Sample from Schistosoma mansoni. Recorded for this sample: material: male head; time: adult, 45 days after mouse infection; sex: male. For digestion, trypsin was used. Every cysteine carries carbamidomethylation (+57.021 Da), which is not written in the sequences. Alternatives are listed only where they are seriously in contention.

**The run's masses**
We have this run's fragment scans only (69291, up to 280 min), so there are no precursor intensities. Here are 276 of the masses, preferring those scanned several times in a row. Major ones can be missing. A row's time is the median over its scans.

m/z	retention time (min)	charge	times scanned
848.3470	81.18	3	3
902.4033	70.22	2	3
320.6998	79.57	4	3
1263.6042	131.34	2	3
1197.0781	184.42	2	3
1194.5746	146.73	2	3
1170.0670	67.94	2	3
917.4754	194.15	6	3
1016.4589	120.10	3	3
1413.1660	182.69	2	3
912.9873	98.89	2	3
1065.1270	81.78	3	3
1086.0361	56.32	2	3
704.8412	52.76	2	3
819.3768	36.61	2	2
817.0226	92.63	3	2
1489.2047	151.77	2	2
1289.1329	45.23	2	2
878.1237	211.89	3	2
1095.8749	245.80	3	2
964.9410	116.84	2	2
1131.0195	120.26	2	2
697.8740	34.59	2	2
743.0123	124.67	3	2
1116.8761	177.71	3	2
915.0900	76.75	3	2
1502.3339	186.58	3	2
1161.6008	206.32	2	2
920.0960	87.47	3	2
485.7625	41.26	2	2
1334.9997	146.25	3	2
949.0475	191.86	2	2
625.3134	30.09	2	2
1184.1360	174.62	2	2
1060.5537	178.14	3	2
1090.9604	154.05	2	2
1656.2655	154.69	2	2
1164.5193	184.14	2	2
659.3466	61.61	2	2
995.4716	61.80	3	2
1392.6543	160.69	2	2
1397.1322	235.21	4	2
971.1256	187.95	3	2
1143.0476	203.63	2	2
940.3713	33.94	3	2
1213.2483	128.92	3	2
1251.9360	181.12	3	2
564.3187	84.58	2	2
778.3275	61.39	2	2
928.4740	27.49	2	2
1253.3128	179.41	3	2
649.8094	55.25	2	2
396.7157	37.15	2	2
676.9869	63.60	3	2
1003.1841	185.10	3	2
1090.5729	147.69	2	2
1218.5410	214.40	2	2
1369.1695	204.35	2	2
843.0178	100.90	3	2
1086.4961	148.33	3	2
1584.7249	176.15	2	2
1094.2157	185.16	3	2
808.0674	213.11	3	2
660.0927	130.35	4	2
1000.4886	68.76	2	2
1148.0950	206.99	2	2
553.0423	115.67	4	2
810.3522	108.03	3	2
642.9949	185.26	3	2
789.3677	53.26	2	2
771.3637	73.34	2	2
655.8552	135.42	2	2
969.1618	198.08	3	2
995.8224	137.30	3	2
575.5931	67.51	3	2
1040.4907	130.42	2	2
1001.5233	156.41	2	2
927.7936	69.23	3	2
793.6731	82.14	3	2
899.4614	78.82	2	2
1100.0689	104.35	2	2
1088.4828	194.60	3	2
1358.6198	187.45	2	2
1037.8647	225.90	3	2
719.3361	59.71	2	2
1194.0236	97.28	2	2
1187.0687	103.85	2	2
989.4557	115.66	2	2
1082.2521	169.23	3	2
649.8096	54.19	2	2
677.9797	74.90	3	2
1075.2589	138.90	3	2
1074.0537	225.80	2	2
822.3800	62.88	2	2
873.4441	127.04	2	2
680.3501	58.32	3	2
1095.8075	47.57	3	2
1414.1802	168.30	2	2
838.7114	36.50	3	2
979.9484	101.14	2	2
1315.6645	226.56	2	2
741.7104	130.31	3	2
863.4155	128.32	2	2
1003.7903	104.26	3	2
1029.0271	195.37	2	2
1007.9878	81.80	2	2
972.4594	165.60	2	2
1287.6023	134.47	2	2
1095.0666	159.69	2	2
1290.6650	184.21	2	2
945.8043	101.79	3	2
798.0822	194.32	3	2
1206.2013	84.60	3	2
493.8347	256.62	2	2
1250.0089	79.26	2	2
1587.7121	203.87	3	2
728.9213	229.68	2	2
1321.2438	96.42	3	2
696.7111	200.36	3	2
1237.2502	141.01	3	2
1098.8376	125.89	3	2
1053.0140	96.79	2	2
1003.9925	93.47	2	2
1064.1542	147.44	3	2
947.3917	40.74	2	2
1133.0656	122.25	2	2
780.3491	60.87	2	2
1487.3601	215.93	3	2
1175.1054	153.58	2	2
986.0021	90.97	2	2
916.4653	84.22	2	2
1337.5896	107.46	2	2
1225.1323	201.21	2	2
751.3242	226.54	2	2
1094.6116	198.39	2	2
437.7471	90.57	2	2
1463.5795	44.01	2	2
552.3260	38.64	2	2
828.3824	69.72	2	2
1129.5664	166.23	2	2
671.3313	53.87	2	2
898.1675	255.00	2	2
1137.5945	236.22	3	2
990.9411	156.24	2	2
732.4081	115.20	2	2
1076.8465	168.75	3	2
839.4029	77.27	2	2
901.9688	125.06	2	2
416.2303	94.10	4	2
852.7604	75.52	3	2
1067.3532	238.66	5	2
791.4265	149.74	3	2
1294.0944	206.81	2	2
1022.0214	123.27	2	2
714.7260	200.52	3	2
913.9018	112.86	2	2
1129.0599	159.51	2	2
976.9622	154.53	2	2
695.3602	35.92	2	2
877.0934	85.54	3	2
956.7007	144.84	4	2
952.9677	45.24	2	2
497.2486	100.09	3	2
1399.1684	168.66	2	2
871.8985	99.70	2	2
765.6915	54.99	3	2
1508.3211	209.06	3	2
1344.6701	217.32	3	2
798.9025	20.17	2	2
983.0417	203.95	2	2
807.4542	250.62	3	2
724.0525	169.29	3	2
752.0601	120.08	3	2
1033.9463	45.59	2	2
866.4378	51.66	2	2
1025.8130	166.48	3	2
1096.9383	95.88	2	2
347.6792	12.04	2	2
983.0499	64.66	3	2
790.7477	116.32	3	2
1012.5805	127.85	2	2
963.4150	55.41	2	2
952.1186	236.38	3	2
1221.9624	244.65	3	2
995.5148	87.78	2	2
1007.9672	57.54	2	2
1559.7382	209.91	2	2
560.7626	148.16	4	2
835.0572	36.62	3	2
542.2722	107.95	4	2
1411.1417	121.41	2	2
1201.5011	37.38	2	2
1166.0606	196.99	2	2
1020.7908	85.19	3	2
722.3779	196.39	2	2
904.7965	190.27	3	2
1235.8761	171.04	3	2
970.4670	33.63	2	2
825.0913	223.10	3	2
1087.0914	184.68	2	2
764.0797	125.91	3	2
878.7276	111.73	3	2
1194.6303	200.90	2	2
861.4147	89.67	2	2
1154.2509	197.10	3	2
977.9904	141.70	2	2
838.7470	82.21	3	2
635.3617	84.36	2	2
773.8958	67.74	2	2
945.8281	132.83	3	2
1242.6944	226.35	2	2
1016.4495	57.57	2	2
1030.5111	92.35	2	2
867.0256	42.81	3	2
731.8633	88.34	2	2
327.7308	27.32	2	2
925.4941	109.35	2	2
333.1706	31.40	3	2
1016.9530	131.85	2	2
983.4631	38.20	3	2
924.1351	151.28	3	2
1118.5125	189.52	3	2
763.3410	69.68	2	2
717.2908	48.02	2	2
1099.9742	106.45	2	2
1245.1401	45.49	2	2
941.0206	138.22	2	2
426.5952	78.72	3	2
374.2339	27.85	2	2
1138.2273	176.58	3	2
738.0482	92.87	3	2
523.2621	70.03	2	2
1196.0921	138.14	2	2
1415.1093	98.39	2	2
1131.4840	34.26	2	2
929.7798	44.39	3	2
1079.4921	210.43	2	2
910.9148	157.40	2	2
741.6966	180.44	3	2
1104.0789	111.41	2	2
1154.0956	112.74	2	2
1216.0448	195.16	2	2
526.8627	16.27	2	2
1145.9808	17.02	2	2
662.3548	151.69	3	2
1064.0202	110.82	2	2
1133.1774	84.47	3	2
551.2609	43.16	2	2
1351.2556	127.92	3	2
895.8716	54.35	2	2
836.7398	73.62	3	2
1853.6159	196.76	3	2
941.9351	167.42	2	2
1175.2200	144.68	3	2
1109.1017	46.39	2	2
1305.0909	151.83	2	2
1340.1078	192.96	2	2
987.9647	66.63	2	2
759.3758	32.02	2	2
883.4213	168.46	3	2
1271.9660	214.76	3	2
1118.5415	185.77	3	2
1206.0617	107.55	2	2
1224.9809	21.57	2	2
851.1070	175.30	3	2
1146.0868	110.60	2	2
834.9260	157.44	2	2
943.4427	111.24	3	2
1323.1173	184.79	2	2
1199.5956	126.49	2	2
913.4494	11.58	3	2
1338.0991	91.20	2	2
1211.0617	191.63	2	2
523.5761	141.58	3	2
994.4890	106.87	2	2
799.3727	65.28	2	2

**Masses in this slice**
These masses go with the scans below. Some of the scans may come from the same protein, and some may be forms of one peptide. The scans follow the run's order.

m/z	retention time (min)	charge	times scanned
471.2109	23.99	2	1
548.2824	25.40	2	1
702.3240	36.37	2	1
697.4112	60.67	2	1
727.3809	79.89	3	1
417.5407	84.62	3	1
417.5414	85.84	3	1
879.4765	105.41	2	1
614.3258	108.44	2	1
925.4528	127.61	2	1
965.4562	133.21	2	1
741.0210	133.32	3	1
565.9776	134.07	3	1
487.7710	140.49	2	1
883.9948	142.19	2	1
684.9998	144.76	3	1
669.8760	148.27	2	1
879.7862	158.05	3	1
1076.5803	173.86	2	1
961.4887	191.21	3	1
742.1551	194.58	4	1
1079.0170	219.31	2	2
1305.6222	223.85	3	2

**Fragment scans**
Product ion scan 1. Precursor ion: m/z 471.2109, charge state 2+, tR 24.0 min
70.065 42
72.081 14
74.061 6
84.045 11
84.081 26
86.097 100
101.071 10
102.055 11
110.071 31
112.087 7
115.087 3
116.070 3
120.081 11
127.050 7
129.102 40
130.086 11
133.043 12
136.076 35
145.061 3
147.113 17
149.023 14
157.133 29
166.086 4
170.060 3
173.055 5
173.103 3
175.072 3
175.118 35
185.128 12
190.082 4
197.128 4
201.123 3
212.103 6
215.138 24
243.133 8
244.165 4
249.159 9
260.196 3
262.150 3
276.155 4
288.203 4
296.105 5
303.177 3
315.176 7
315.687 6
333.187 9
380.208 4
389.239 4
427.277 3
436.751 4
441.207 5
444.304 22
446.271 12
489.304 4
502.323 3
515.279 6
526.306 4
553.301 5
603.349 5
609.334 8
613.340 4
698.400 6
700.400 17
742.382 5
Peptide call: GDCYLASR
Confidence in the match: almost certain, 99%
Marked peaks: 175.118 y1, 262.150 y2, 333.187 y3, 446.271 y4, 609.334 y5, 173.055 b2, 315.176 y3-H2O, 145.061 a2, 86.097 imm L/I, 112.087 imm R-NH3, 133.043 imm C(cam), 136.076 imm Y

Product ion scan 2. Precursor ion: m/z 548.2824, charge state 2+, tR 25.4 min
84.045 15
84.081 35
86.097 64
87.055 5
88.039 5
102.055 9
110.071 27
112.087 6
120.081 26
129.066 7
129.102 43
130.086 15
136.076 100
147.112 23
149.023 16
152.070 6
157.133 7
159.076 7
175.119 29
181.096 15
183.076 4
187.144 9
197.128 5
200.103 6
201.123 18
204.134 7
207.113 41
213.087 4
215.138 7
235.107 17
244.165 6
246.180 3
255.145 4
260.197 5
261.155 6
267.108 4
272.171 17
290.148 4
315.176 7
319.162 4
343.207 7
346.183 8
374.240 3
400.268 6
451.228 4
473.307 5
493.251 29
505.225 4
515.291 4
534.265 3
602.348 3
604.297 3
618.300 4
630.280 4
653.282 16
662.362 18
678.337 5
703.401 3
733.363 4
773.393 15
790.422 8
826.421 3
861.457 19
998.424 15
Peptide call: AYAQFDRPK
Confidence in the match: almost certain, 99%
Marked peaks: 147.112 y1, 244.165 y2, 400.268 y3, 515.291 y4, 662.362 y5, 790.422 y6, 861.457 y7, 235.107 b2, 129.102 y1-H2O, 130.086 y1-NH3, 773.393 y6-NH3, 207.113 a2, 84.045 imm Q-NH3, 84.081 imm K-NH3, 88.039 imm D, 112.087 imm R-NH3, 120.081 imm F, 136.076 imm Y

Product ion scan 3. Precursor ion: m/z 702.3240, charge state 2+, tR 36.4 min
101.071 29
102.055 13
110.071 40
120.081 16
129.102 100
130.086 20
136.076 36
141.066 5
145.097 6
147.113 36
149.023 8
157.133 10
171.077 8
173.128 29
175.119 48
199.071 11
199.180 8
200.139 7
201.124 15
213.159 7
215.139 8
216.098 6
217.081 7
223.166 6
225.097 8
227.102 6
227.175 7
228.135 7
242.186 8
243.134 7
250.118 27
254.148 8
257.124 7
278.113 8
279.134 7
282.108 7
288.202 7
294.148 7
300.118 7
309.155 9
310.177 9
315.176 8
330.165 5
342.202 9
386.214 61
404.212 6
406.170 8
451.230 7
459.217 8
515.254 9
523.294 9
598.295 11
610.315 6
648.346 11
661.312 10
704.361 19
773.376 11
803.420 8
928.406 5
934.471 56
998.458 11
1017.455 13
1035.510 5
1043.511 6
Peptide call: NYQPGVM[Oxidation]PDPNR
Confidence in the match: less likely, 25%
Marked peaks: 175.119 y1, 386.214 y3, 598.295 y5, 278.113 b2, 406.170 b3, 934.471 y9-CH4SO, 250.118 a2, 254.148 internal PGV, 101.071 imm Q, 136.076 imm Y

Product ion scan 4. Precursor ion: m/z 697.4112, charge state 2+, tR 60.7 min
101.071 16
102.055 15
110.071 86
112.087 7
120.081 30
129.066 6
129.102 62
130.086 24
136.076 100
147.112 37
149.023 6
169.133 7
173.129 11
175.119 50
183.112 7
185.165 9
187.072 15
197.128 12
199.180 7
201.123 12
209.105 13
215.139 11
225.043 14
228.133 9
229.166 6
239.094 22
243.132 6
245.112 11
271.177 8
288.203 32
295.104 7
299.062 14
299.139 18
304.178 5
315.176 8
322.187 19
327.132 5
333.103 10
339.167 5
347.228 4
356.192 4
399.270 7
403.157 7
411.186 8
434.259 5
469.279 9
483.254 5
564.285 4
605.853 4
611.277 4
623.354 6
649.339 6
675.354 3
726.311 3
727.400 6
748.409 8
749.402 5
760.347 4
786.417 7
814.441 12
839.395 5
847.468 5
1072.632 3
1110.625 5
Peptide call: LAHANAAVVLSTVK
Confidence in the match: almost certain, 99%
Marked peaks: 147.112 y1, 347.228 y3, 434.259 y4, 1072.632 y11, 322.187 b3, 649.339 b7, 748.409 b8, 847.468 b9, 129.102 y1-H2O, 130.086 y1-NH3, 304.178 b3-H2O, 356.192 internal NAAV, 110.071 imm H

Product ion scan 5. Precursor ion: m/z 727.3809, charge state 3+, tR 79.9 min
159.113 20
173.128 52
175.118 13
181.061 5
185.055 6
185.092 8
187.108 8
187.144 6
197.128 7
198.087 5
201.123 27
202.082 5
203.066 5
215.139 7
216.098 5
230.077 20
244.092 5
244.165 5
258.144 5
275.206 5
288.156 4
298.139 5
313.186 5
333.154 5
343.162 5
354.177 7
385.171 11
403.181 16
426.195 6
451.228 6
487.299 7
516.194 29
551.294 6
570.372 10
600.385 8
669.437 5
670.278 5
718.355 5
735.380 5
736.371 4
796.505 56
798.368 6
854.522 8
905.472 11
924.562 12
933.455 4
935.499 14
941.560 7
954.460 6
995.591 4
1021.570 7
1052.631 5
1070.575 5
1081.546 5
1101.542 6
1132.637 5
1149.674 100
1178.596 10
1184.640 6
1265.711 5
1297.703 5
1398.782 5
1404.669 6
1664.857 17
Peptide call: SISDIPSSEDPGAQPVISRPK
Confidence in the match: almost certain, 99%
Marked peaks: 244.165 y2, 487.299 y4, 600.385 y5, 796.505 y7, 924.562 y8, 995.591 y9, 1052.631 y10, 1149.674 y11, 1664.857 y16, 201.123 b2, 288.156 b3, 403.181 b4, 1132.637 y11-NH3, 385.171 b4-H2O, 173.128 a2, 185.055 internal SD-H2O, 185.092 internal PS, 197.128 internal PV, 203.066 internal SD, 354.177 internal PGAQ, 451.228 internal PGAQP, 516.194 internal PSSED

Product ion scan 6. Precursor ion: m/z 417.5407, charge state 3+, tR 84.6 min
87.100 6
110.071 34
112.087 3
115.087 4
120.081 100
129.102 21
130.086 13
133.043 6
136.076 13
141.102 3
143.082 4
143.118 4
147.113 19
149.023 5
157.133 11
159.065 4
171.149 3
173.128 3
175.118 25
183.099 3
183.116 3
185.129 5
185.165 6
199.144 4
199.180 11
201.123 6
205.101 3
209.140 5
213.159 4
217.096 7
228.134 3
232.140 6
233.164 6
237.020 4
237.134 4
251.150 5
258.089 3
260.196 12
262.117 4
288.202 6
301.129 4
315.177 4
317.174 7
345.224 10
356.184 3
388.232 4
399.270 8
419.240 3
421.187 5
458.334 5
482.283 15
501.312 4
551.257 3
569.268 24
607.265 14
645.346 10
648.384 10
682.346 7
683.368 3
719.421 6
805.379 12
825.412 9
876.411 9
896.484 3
Peptide call: FNLACYHLGR
Confidence in the match: almost certain, 99%
Marked peaks: 175.118 y1, 232.140 y2, 345.224 y3, 482.283 y4, 645.346 y5, 805.379 y6, 876.411 y7, 262.117 b2, 157.133 internal LA-CO, 185.129 internal LA, 228.134 internal NL, 251.150 internal HL, 301.129 internal YH, 110.071 imm H, 112.087 imm R-NH3, 120.081 imm F, 133.043 imm C(cam), 136.076 imm Y

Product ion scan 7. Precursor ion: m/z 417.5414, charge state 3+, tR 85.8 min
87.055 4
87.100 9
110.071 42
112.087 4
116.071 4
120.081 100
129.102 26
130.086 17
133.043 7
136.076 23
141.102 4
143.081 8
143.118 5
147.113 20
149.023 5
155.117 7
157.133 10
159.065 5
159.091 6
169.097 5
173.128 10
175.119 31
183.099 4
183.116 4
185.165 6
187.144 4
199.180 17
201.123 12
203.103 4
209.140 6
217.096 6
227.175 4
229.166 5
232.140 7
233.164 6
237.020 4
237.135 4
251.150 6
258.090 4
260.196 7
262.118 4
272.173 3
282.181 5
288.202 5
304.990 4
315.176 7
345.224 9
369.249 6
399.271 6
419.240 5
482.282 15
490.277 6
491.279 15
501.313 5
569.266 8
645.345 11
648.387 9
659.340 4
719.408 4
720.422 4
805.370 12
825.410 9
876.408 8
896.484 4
The same precursor as scan 6. Recurring here: that scan's b2, y1, y2, y3, y4, y5, y6 and y7.
Peptide call: FNLACYHLGR
Confidence in the match: almost certain, 99%
Marked peaks: 175.119 y1, 232.140 y2, 345.224 y3, 482.282 y4, 645.345 y5, 805.370 y6, 876.408 y7, 262.118 b2, 251.150 internal HL, 87.055 imm N, 110.071 imm H, 112.087 imm R-NH3, 120.081 imm F, 133.043 imm C(cam), 136.076 imm Y

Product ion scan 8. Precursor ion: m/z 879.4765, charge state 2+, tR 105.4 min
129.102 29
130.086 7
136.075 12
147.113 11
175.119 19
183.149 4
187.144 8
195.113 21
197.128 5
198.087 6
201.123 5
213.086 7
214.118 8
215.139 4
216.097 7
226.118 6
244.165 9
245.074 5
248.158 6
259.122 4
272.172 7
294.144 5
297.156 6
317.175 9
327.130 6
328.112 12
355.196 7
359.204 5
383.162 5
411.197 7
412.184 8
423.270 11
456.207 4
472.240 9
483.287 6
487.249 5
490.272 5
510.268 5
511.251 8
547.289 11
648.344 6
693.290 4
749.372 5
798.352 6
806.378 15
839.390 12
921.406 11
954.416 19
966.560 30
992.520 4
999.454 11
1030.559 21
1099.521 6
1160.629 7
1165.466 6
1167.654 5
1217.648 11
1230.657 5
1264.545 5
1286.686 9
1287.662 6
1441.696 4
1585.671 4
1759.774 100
Peptide call: QSVNVSLPLATTGPVM[Oxidation]K
Confidence in the match: almost certain, 99%
Marked peaks: 147.113 y1, 294.144 y2, 490.272 y4, 547.289 y5, 648.344 y6, 749.372 y7, 1030.559 y10, 1230.657 y12, 216.097 b2, 129.102 y1-H2O, 130.086 y1-NH3, 966.560 y10-CH4SO, 198.087 b2-H2O, 297.156 b3-H2O, 411.197 b4-H2O, 412.184 b4-NH3, 510.268 b5-H2O, 511.251 b5-NH3

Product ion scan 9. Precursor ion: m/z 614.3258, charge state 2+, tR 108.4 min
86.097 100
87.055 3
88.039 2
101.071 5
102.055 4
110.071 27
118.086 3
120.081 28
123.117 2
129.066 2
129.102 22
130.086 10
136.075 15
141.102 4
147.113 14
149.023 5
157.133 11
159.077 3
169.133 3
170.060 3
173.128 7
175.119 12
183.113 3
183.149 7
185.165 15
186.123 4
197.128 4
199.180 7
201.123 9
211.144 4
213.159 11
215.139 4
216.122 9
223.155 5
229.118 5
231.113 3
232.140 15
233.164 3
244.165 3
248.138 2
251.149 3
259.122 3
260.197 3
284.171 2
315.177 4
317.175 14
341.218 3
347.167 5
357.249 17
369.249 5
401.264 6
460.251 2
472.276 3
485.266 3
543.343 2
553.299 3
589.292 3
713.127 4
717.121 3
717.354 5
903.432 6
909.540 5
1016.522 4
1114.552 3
Peptide call: IADDLDLDPIK
Confidence in the match: almost certain, 98%
Marked peaks: 147.113 y1, 260.197 y2, 357.249 y3, 472.276 y4, 1114.552 y10, 129.102 y1-H2O, 130.086 y1-NH3, 157.133 a2, 86.097 imm L/I, 88.039 imm D

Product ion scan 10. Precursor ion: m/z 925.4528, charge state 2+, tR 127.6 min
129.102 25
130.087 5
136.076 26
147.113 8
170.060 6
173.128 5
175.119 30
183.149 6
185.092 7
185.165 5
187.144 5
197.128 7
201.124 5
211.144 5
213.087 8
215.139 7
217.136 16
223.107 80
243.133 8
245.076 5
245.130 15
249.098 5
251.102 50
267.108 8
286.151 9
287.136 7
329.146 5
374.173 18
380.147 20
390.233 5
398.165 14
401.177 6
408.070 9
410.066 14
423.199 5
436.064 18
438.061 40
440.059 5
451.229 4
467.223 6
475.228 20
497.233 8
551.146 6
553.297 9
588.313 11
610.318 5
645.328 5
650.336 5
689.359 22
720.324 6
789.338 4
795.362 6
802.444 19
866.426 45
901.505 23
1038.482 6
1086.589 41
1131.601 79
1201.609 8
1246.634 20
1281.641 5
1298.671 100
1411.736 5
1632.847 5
Peptide call: MLEMVDPASETASTVIR
Confidence in the match: highly likely, 90%
Marked peaks: 175.119 y1, 1131.601 y11, 1246.634 y12, 245.130 b2, 374.173 b3, 217.136 a2
Likely interfering peptide: SYVNDVSIHEPILTGLGDPSEYKDK (3+, m/z 926.12): 147.113 y1, 251.102 b2, 390.233 y3, 553.297 y4, 866.426 y7, 1632.847 y15

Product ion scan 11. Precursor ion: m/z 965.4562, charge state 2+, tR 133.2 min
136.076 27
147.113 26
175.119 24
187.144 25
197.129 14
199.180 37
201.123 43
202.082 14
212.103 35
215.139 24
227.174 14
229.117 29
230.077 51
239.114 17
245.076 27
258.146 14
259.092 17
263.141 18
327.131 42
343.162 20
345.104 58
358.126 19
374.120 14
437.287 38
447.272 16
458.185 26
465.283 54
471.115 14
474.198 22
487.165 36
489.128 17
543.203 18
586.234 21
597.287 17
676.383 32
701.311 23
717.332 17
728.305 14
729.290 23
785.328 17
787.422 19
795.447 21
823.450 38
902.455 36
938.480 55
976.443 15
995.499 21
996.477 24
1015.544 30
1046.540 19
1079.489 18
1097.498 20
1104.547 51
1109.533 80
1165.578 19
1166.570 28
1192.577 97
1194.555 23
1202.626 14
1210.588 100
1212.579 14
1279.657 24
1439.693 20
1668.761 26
Peptide call: SVPNDSEWIDAVQNVEK
Confidence in the match: highly likely, 90%
Marked peaks: 147.113 y1, 787.422 y7, 902.455 y8, 1015.544 y9, 258.146 y2-H2O

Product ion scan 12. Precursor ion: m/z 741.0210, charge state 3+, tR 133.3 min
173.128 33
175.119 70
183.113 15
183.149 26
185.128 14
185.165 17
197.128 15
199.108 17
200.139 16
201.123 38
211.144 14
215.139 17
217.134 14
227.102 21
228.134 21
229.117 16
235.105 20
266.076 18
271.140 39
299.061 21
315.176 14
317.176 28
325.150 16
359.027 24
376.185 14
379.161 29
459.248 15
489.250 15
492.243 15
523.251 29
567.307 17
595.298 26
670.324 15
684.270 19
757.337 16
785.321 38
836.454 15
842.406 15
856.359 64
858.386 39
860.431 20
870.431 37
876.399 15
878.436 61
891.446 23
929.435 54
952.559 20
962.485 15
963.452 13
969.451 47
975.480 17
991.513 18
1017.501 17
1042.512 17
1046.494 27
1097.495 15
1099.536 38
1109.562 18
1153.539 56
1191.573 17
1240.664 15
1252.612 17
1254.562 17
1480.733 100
Peptide call: VTWAHPEFGQVIATCSFDR
Confidence in the match: highly likely, 90%
Marked peaks: 175.119 y1, 684.270 y5, 785.321 y6, 856.359 y7, 969.451 y8, 201.123 b2, 595.298 b5, 1153.539 b10, 1252.612 b11, 183.113 b2-H2O, 173.128 a2, 567.307 a5
Likely interfering peptide: VGNLGLATSFFNDK (2+, m/z 741.88): 271.140 b3, 376.185 y3, 523.251 y4, 929.435 y8, 1042.512 y9, 1099.536 y10

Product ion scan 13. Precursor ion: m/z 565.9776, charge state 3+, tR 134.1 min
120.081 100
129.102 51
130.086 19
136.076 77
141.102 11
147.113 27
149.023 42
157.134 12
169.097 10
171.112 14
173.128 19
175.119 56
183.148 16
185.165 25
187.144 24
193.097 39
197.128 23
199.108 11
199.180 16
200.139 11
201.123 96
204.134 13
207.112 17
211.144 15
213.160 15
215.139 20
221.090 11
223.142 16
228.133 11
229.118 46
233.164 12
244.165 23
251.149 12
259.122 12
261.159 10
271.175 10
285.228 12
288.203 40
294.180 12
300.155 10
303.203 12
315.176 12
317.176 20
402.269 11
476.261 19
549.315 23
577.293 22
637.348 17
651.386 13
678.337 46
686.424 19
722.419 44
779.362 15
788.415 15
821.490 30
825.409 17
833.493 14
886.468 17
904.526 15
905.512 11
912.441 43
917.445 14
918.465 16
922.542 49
Peptide call: HLGLQLAAISTDGMLR
Confidence in the match: highly likely, 90%
Marked peaks: 175.119 y1, 288.203 y2, 476.261 y4, 779.362 y7, 251.149 b2, 549.315 b5, 271.175 y2-NH3

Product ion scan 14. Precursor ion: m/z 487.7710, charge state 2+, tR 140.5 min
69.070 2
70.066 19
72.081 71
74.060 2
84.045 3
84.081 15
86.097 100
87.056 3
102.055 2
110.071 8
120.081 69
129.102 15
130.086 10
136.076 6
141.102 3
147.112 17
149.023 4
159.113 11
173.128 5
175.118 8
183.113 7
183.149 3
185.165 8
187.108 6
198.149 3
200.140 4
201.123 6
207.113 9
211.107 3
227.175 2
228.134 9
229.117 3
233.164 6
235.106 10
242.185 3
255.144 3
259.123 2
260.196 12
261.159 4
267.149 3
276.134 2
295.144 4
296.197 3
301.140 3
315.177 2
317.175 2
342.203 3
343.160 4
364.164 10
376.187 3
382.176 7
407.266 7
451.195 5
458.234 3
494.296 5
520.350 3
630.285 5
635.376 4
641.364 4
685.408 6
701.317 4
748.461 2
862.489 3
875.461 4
Peptide call: VSFFSFIK
Confidence in the match: highly likely, 95%
Marked peaks: 147.112 y1, 260.196 y2, 407.266 y3, 494.296 y4, 641.364 y5, 875.461 y7, 187.108 b2, 129.102 y1-H2O, 130.086 y1-NH3, 242.185 y2-H2O, 159.113 a2, 207.113 internal SF-CO, 233.164 internal FI-CO, 235.106 internal SF, 261.159 internal FI, 267.149 internal FF-CO, 295.144 internal FF, 364.164 internal SFF-H2O, 382.176 internal SFF, 72.081 imm V, 84.081 imm K-NH3, 86.097 imm L/I, 120.081 imm F

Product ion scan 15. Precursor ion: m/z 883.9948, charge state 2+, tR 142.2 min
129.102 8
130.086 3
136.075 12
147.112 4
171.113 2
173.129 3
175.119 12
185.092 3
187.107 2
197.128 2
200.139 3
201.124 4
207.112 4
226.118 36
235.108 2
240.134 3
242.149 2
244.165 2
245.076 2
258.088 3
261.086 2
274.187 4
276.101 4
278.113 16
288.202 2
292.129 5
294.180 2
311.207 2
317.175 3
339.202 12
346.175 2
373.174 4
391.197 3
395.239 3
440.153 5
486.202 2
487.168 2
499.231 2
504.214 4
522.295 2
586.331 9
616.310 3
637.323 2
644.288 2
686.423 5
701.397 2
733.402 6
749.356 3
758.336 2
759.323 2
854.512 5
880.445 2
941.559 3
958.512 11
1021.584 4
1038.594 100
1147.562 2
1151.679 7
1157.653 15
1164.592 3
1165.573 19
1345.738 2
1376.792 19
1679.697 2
Peptide call: YNLPQIPSPAPSTLIR
Confidence in the match: almost certain, 99%
Marked peaks: 175.119 y1, 288.202 y2, 686.423 y6, 854.512 y8, 1038.594 y10, 1151.679 y11, 1376.792 y13, 278.113 b2, 391.197 b3, 616.310 b5, 261.086 b2-NH3, 185.092 internal PS, 226.118 internal PQ, 242.149 internal QI, 339.202 internal LPQ, 136.075 imm Y

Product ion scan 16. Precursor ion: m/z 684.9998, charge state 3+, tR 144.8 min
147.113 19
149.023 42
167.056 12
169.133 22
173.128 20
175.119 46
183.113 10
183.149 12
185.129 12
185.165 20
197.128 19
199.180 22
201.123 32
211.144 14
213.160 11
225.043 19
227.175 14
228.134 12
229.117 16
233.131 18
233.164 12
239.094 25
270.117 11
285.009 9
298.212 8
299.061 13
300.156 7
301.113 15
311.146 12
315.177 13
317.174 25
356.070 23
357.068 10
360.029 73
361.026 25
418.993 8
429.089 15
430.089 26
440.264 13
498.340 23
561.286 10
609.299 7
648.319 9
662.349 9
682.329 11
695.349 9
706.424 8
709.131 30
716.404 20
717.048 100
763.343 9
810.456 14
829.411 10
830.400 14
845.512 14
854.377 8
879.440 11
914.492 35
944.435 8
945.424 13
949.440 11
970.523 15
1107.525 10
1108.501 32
Peptide call: TM[Oxidation]DVHPGVQLAFDEILNH selected as M+1
Confidence in the match: less likely, 20%
Alternative assignments: LVGSEDTGVSVEYGADLNAR selected as M+1 (less likely, 10%)
Another sequence also explains some of the peaks.
Marked peaks (best match): 270.117 y2, 648.319 b12-NH3^2+

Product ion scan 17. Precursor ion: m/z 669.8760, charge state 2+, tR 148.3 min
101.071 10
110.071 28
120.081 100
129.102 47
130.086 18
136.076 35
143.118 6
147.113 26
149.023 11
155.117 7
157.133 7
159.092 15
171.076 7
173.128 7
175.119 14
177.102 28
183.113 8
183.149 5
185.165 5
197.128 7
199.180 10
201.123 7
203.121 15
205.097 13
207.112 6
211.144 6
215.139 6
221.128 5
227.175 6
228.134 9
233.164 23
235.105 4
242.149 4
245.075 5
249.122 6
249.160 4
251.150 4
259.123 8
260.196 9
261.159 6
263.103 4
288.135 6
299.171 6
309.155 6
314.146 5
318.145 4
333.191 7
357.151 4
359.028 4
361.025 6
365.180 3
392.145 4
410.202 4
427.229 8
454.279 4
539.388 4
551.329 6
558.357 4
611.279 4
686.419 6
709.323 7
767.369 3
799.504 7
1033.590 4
Peptide call: GFTSFIQNALIK
Confidence in the match: almost certain, 99%
Marked peaks: 147.113 y1, 260.196 y2, 558.357 y5, 686.419 y6, 799.504 y7, 205.097 b2, 129.102 y1-H2O, 130.086 y1-NH3, 288.135 b3-H2O, 177.102 a2, 299.171 internal NAL, 314.146 internal QNA, 427.229 internal IQNA, 101.071 imm Q, 120.081 imm F

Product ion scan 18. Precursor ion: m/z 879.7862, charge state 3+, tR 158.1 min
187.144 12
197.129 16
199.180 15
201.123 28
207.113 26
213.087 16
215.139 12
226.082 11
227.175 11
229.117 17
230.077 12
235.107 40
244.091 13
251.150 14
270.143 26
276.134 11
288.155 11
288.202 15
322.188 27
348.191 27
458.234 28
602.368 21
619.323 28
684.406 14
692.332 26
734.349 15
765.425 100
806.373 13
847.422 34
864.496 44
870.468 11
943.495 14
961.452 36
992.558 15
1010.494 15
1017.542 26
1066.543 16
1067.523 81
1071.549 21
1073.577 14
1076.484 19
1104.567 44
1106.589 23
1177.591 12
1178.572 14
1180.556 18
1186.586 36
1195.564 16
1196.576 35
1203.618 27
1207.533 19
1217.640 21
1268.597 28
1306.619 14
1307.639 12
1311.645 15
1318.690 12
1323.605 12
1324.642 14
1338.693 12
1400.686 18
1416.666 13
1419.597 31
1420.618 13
Peptide call: AYILQLNKEEEEANQVYQSVIR
Confidence in the match: highly likely, 90%
Marked peaks: 288.202 y2, 602.368 y5, 765.425 y6, 864.496 y7, 992.558 y8, 1106.589 y9, 235.107 b2, 348.191 b3, 684.406 b6-H2O, 207.113 a2

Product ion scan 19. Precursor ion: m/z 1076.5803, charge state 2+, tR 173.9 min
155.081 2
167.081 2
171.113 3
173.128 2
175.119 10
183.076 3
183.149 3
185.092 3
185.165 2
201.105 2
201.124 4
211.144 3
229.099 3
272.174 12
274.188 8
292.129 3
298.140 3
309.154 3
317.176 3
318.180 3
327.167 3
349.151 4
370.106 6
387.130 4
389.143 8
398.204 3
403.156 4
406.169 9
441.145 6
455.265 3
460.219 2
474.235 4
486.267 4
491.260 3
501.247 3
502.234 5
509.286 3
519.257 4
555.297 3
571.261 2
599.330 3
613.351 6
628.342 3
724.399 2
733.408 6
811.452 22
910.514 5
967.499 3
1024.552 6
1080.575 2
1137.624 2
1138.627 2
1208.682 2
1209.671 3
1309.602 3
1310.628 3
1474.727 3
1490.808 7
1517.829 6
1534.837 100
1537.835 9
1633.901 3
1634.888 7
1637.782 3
Peptide call: NSFGLVPTQALNVPTPLMPR
Confidence in the match: almost certain, 99%
Marked peaks: 175.119 y1, 272.174 y2, 613.351 y5, 811.452 y7, 910.514 y8, 1024.552 y9, 1137.624 y10, 1208.682 y11, 1534.837 y14, 1633.901 y15, 349.151 b3, 406.169 b4, 519.257 b5, 1517.829 y14-NH3, 389.143 b4-NH3, 501.247 b5-H2O, 502.234 b5-NH3, 491.260 a5, 171.113 internal GL, 183.149 internal PL-CO, 201.105 internal MP-CO, 211.144 internal PL, 229.099 internal MP, 292.129 internal SFG, 309.154 internal PTQ-H2O, 318.180 internal FGL, 327.167 internal PTQ, 398.204 internal PTQA, 1138.627 y10 iso1

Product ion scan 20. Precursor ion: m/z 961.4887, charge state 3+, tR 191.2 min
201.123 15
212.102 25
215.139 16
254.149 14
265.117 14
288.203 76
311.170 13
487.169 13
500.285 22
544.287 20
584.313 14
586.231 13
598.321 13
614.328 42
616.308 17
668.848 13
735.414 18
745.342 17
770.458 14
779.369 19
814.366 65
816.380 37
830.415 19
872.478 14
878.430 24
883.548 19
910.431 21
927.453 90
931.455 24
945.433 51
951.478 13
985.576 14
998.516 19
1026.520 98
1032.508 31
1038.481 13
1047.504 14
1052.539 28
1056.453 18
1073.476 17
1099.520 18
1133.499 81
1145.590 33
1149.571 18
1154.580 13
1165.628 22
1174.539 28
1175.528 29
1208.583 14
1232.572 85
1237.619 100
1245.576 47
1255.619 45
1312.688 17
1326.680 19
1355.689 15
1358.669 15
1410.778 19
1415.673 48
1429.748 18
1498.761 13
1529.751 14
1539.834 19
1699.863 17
Peptide call: RPSDTQELVQTVLGLATQESDNPDLR
Confidence in the match: almost certain, 99%
Marked peaks: 288.203 y2, 500.285 y4, 614.328 y5, 816.380 y7, 945.433 y8, 1073.476 y9, 1174.539 y10, 1245.576 y11, 1358.669 y12, 1415.673 y13, 814.366 b7, 927.453 b8, 1026.520 b9, 1154.580 b10, 1255.619 b11, 1056.453 y9-NH3, 910.431 b8-NH3, 1237.619 b11-H2O, 668.848 b12-H2O^2+, 201.123 internal TV, 212.102 internal NP

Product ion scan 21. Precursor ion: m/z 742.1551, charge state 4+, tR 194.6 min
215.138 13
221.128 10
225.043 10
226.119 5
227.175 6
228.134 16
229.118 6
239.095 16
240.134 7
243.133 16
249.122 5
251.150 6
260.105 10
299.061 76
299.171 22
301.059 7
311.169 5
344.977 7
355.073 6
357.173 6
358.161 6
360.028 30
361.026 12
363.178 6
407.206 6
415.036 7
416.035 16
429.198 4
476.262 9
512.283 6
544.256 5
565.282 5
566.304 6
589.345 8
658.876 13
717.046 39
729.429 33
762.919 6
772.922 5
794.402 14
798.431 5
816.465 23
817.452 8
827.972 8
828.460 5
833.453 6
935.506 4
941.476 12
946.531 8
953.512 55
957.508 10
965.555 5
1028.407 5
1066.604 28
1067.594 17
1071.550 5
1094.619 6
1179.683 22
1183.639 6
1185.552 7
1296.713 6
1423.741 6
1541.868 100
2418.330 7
Peptide call: NALNVAQMLENILPQHLIHSPGVLSTR
Confidence in the match: highly likely, 90%
Marked peaks: 729.429 y7, 816.465 y8, 953.512 y9, 1066.604 y10, 1179.683 y11, 658.876 y12^2+, 1541.868 y14, 827.972 y15^2+, 299.171 b3, 512.283 b5, 935.506 y9-H2O, 762.919 y14-NH3^2+, 1183.639 y21-NH3^2+, 363.178 internal PQH, 476.262 internal LPQH, 589.345 internal PQHLI

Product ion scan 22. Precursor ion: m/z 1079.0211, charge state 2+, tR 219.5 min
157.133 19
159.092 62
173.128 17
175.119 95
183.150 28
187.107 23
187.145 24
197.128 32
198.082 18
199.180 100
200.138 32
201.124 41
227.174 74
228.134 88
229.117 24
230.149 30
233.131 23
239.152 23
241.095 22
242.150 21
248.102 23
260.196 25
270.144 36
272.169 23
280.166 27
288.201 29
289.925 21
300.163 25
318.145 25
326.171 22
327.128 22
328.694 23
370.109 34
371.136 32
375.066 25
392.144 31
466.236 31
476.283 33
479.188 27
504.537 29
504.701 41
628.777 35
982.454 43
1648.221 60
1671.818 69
Peptide call: no reliable match

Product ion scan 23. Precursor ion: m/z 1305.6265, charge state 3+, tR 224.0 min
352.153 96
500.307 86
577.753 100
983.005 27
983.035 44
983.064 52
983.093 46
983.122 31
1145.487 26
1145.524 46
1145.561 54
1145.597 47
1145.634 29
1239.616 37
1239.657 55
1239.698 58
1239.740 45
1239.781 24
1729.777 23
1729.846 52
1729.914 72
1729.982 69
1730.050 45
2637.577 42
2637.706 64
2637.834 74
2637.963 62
Peptide call: no confident match

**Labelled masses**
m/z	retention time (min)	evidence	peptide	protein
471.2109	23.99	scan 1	GDCYLASR	SRP72
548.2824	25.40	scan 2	AYAQFDRPK	SRP72
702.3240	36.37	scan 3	NYQPGVM[Oxidation]PDPNR (only a guess)	SRP72, if the peptide is right
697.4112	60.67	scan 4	LAHANAAVVLSTVK	AP complex subunit beta (A0A3Q0KED0)
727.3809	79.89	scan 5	SISDIPSSEDPGAQPVISRPK	SRP72
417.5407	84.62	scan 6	FNLACYHLGR	SRP72
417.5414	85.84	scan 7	FNLACYHLGR	SRP72
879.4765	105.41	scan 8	QSVNVSLPLATTGPVM[Oxidation]K	AP complex subunit beta (A0A3Q0KED0)
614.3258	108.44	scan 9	IADDLDLDPIK	Putative ecsit (Evolutionarily conserved signaling intermediate in toll pathways) (G4VSP0)
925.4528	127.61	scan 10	MLEMVDPASETASTVIR	AP complex subunit beta (A0A3Q0KED0)
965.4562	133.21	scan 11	SVPNDSEWIDAVQNVEK	Putative ecsit (Evolutionarily conserved signaling intermediate in toll pathways) (G4VSP0)
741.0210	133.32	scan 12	VTWAHPEFGQVIATCSFDR	Nucleoporin seh1 (Sec13-like protein) (G4VQM9)
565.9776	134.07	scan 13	HLGLQLAAISTDGMLR	Nucleoporin seh1 (Sec13-like protein) (G4VQM9)
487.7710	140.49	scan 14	VSFFSFIK	Putative ecsit (Evolutionarily conserved signaling intermediate in toll pathways) (G4VSP0)
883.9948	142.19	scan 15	YNLPQIPSPAPSTLIR	Putative ecsit (Evolutionarily conserved signaling intermediate in toll pathways) (G4VSP0)
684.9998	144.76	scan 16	TM[Oxidation]DVHPGVQLAFDEILNH selected as M+1 (only a guess)	AP complex subunit beta (A0A3Q0KED0), if the peptide is right
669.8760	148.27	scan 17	GFTSFIQNALIK	Putative ecsit (Evolutionarily conserved signaling intermediate in toll pathways) (G4VSP0)
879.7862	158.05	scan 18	AYILQLNKEEEEANQVYQSVIR	SRP72
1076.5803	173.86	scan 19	NSFGLVPTQALNVPTPLMPR	AP complex subunit beta (A0A3Q0KED0)
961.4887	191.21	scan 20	RPSDTQELVQTVLGLATQESDNPDLR	AP complex subunit beta (A0A3Q0KED0)
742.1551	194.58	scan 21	NALNVAQMLENILPQHLIHSPGVLSTR	SRP72
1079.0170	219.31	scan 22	not assigned	-
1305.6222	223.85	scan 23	not assigned	-

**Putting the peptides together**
- Scans 1, 2, 5, 6, 7, 18 and 21: 6 peptides of Signal recognition particle subunit SRP72 (SRP72, P49965). These scans cover residues 175-192, 228-249, 397-423, 523-531 and 590-610 of its 707 residues. Scan 3 may belong here too.
- Scans 4, 8, 10, 19 and 20: 5 peptides of AP complex subunit beta (A0A3Q0KED0). These scans cover residues 278-291, 296-312, 525-550 and 805-841 of its 982 residues. Scan 16 may belong here too.
- Scans 9, 11, 14, 15 and 17: 5 peptides of Putative ecsit (Evolutionarily conserved signaling intermediate in toll pathways) (G4VSP0). These scans cover residues 40-47, 63-79, 122-133, 236-246 and 504-519 of its 576 residues.
- Scans 12 and 13: 2 peptides of Nucleoporin seh1 (Sec13-like protein) (G4VQM9). These scans cover residues 63-81 and 148-163 of its 483 residues.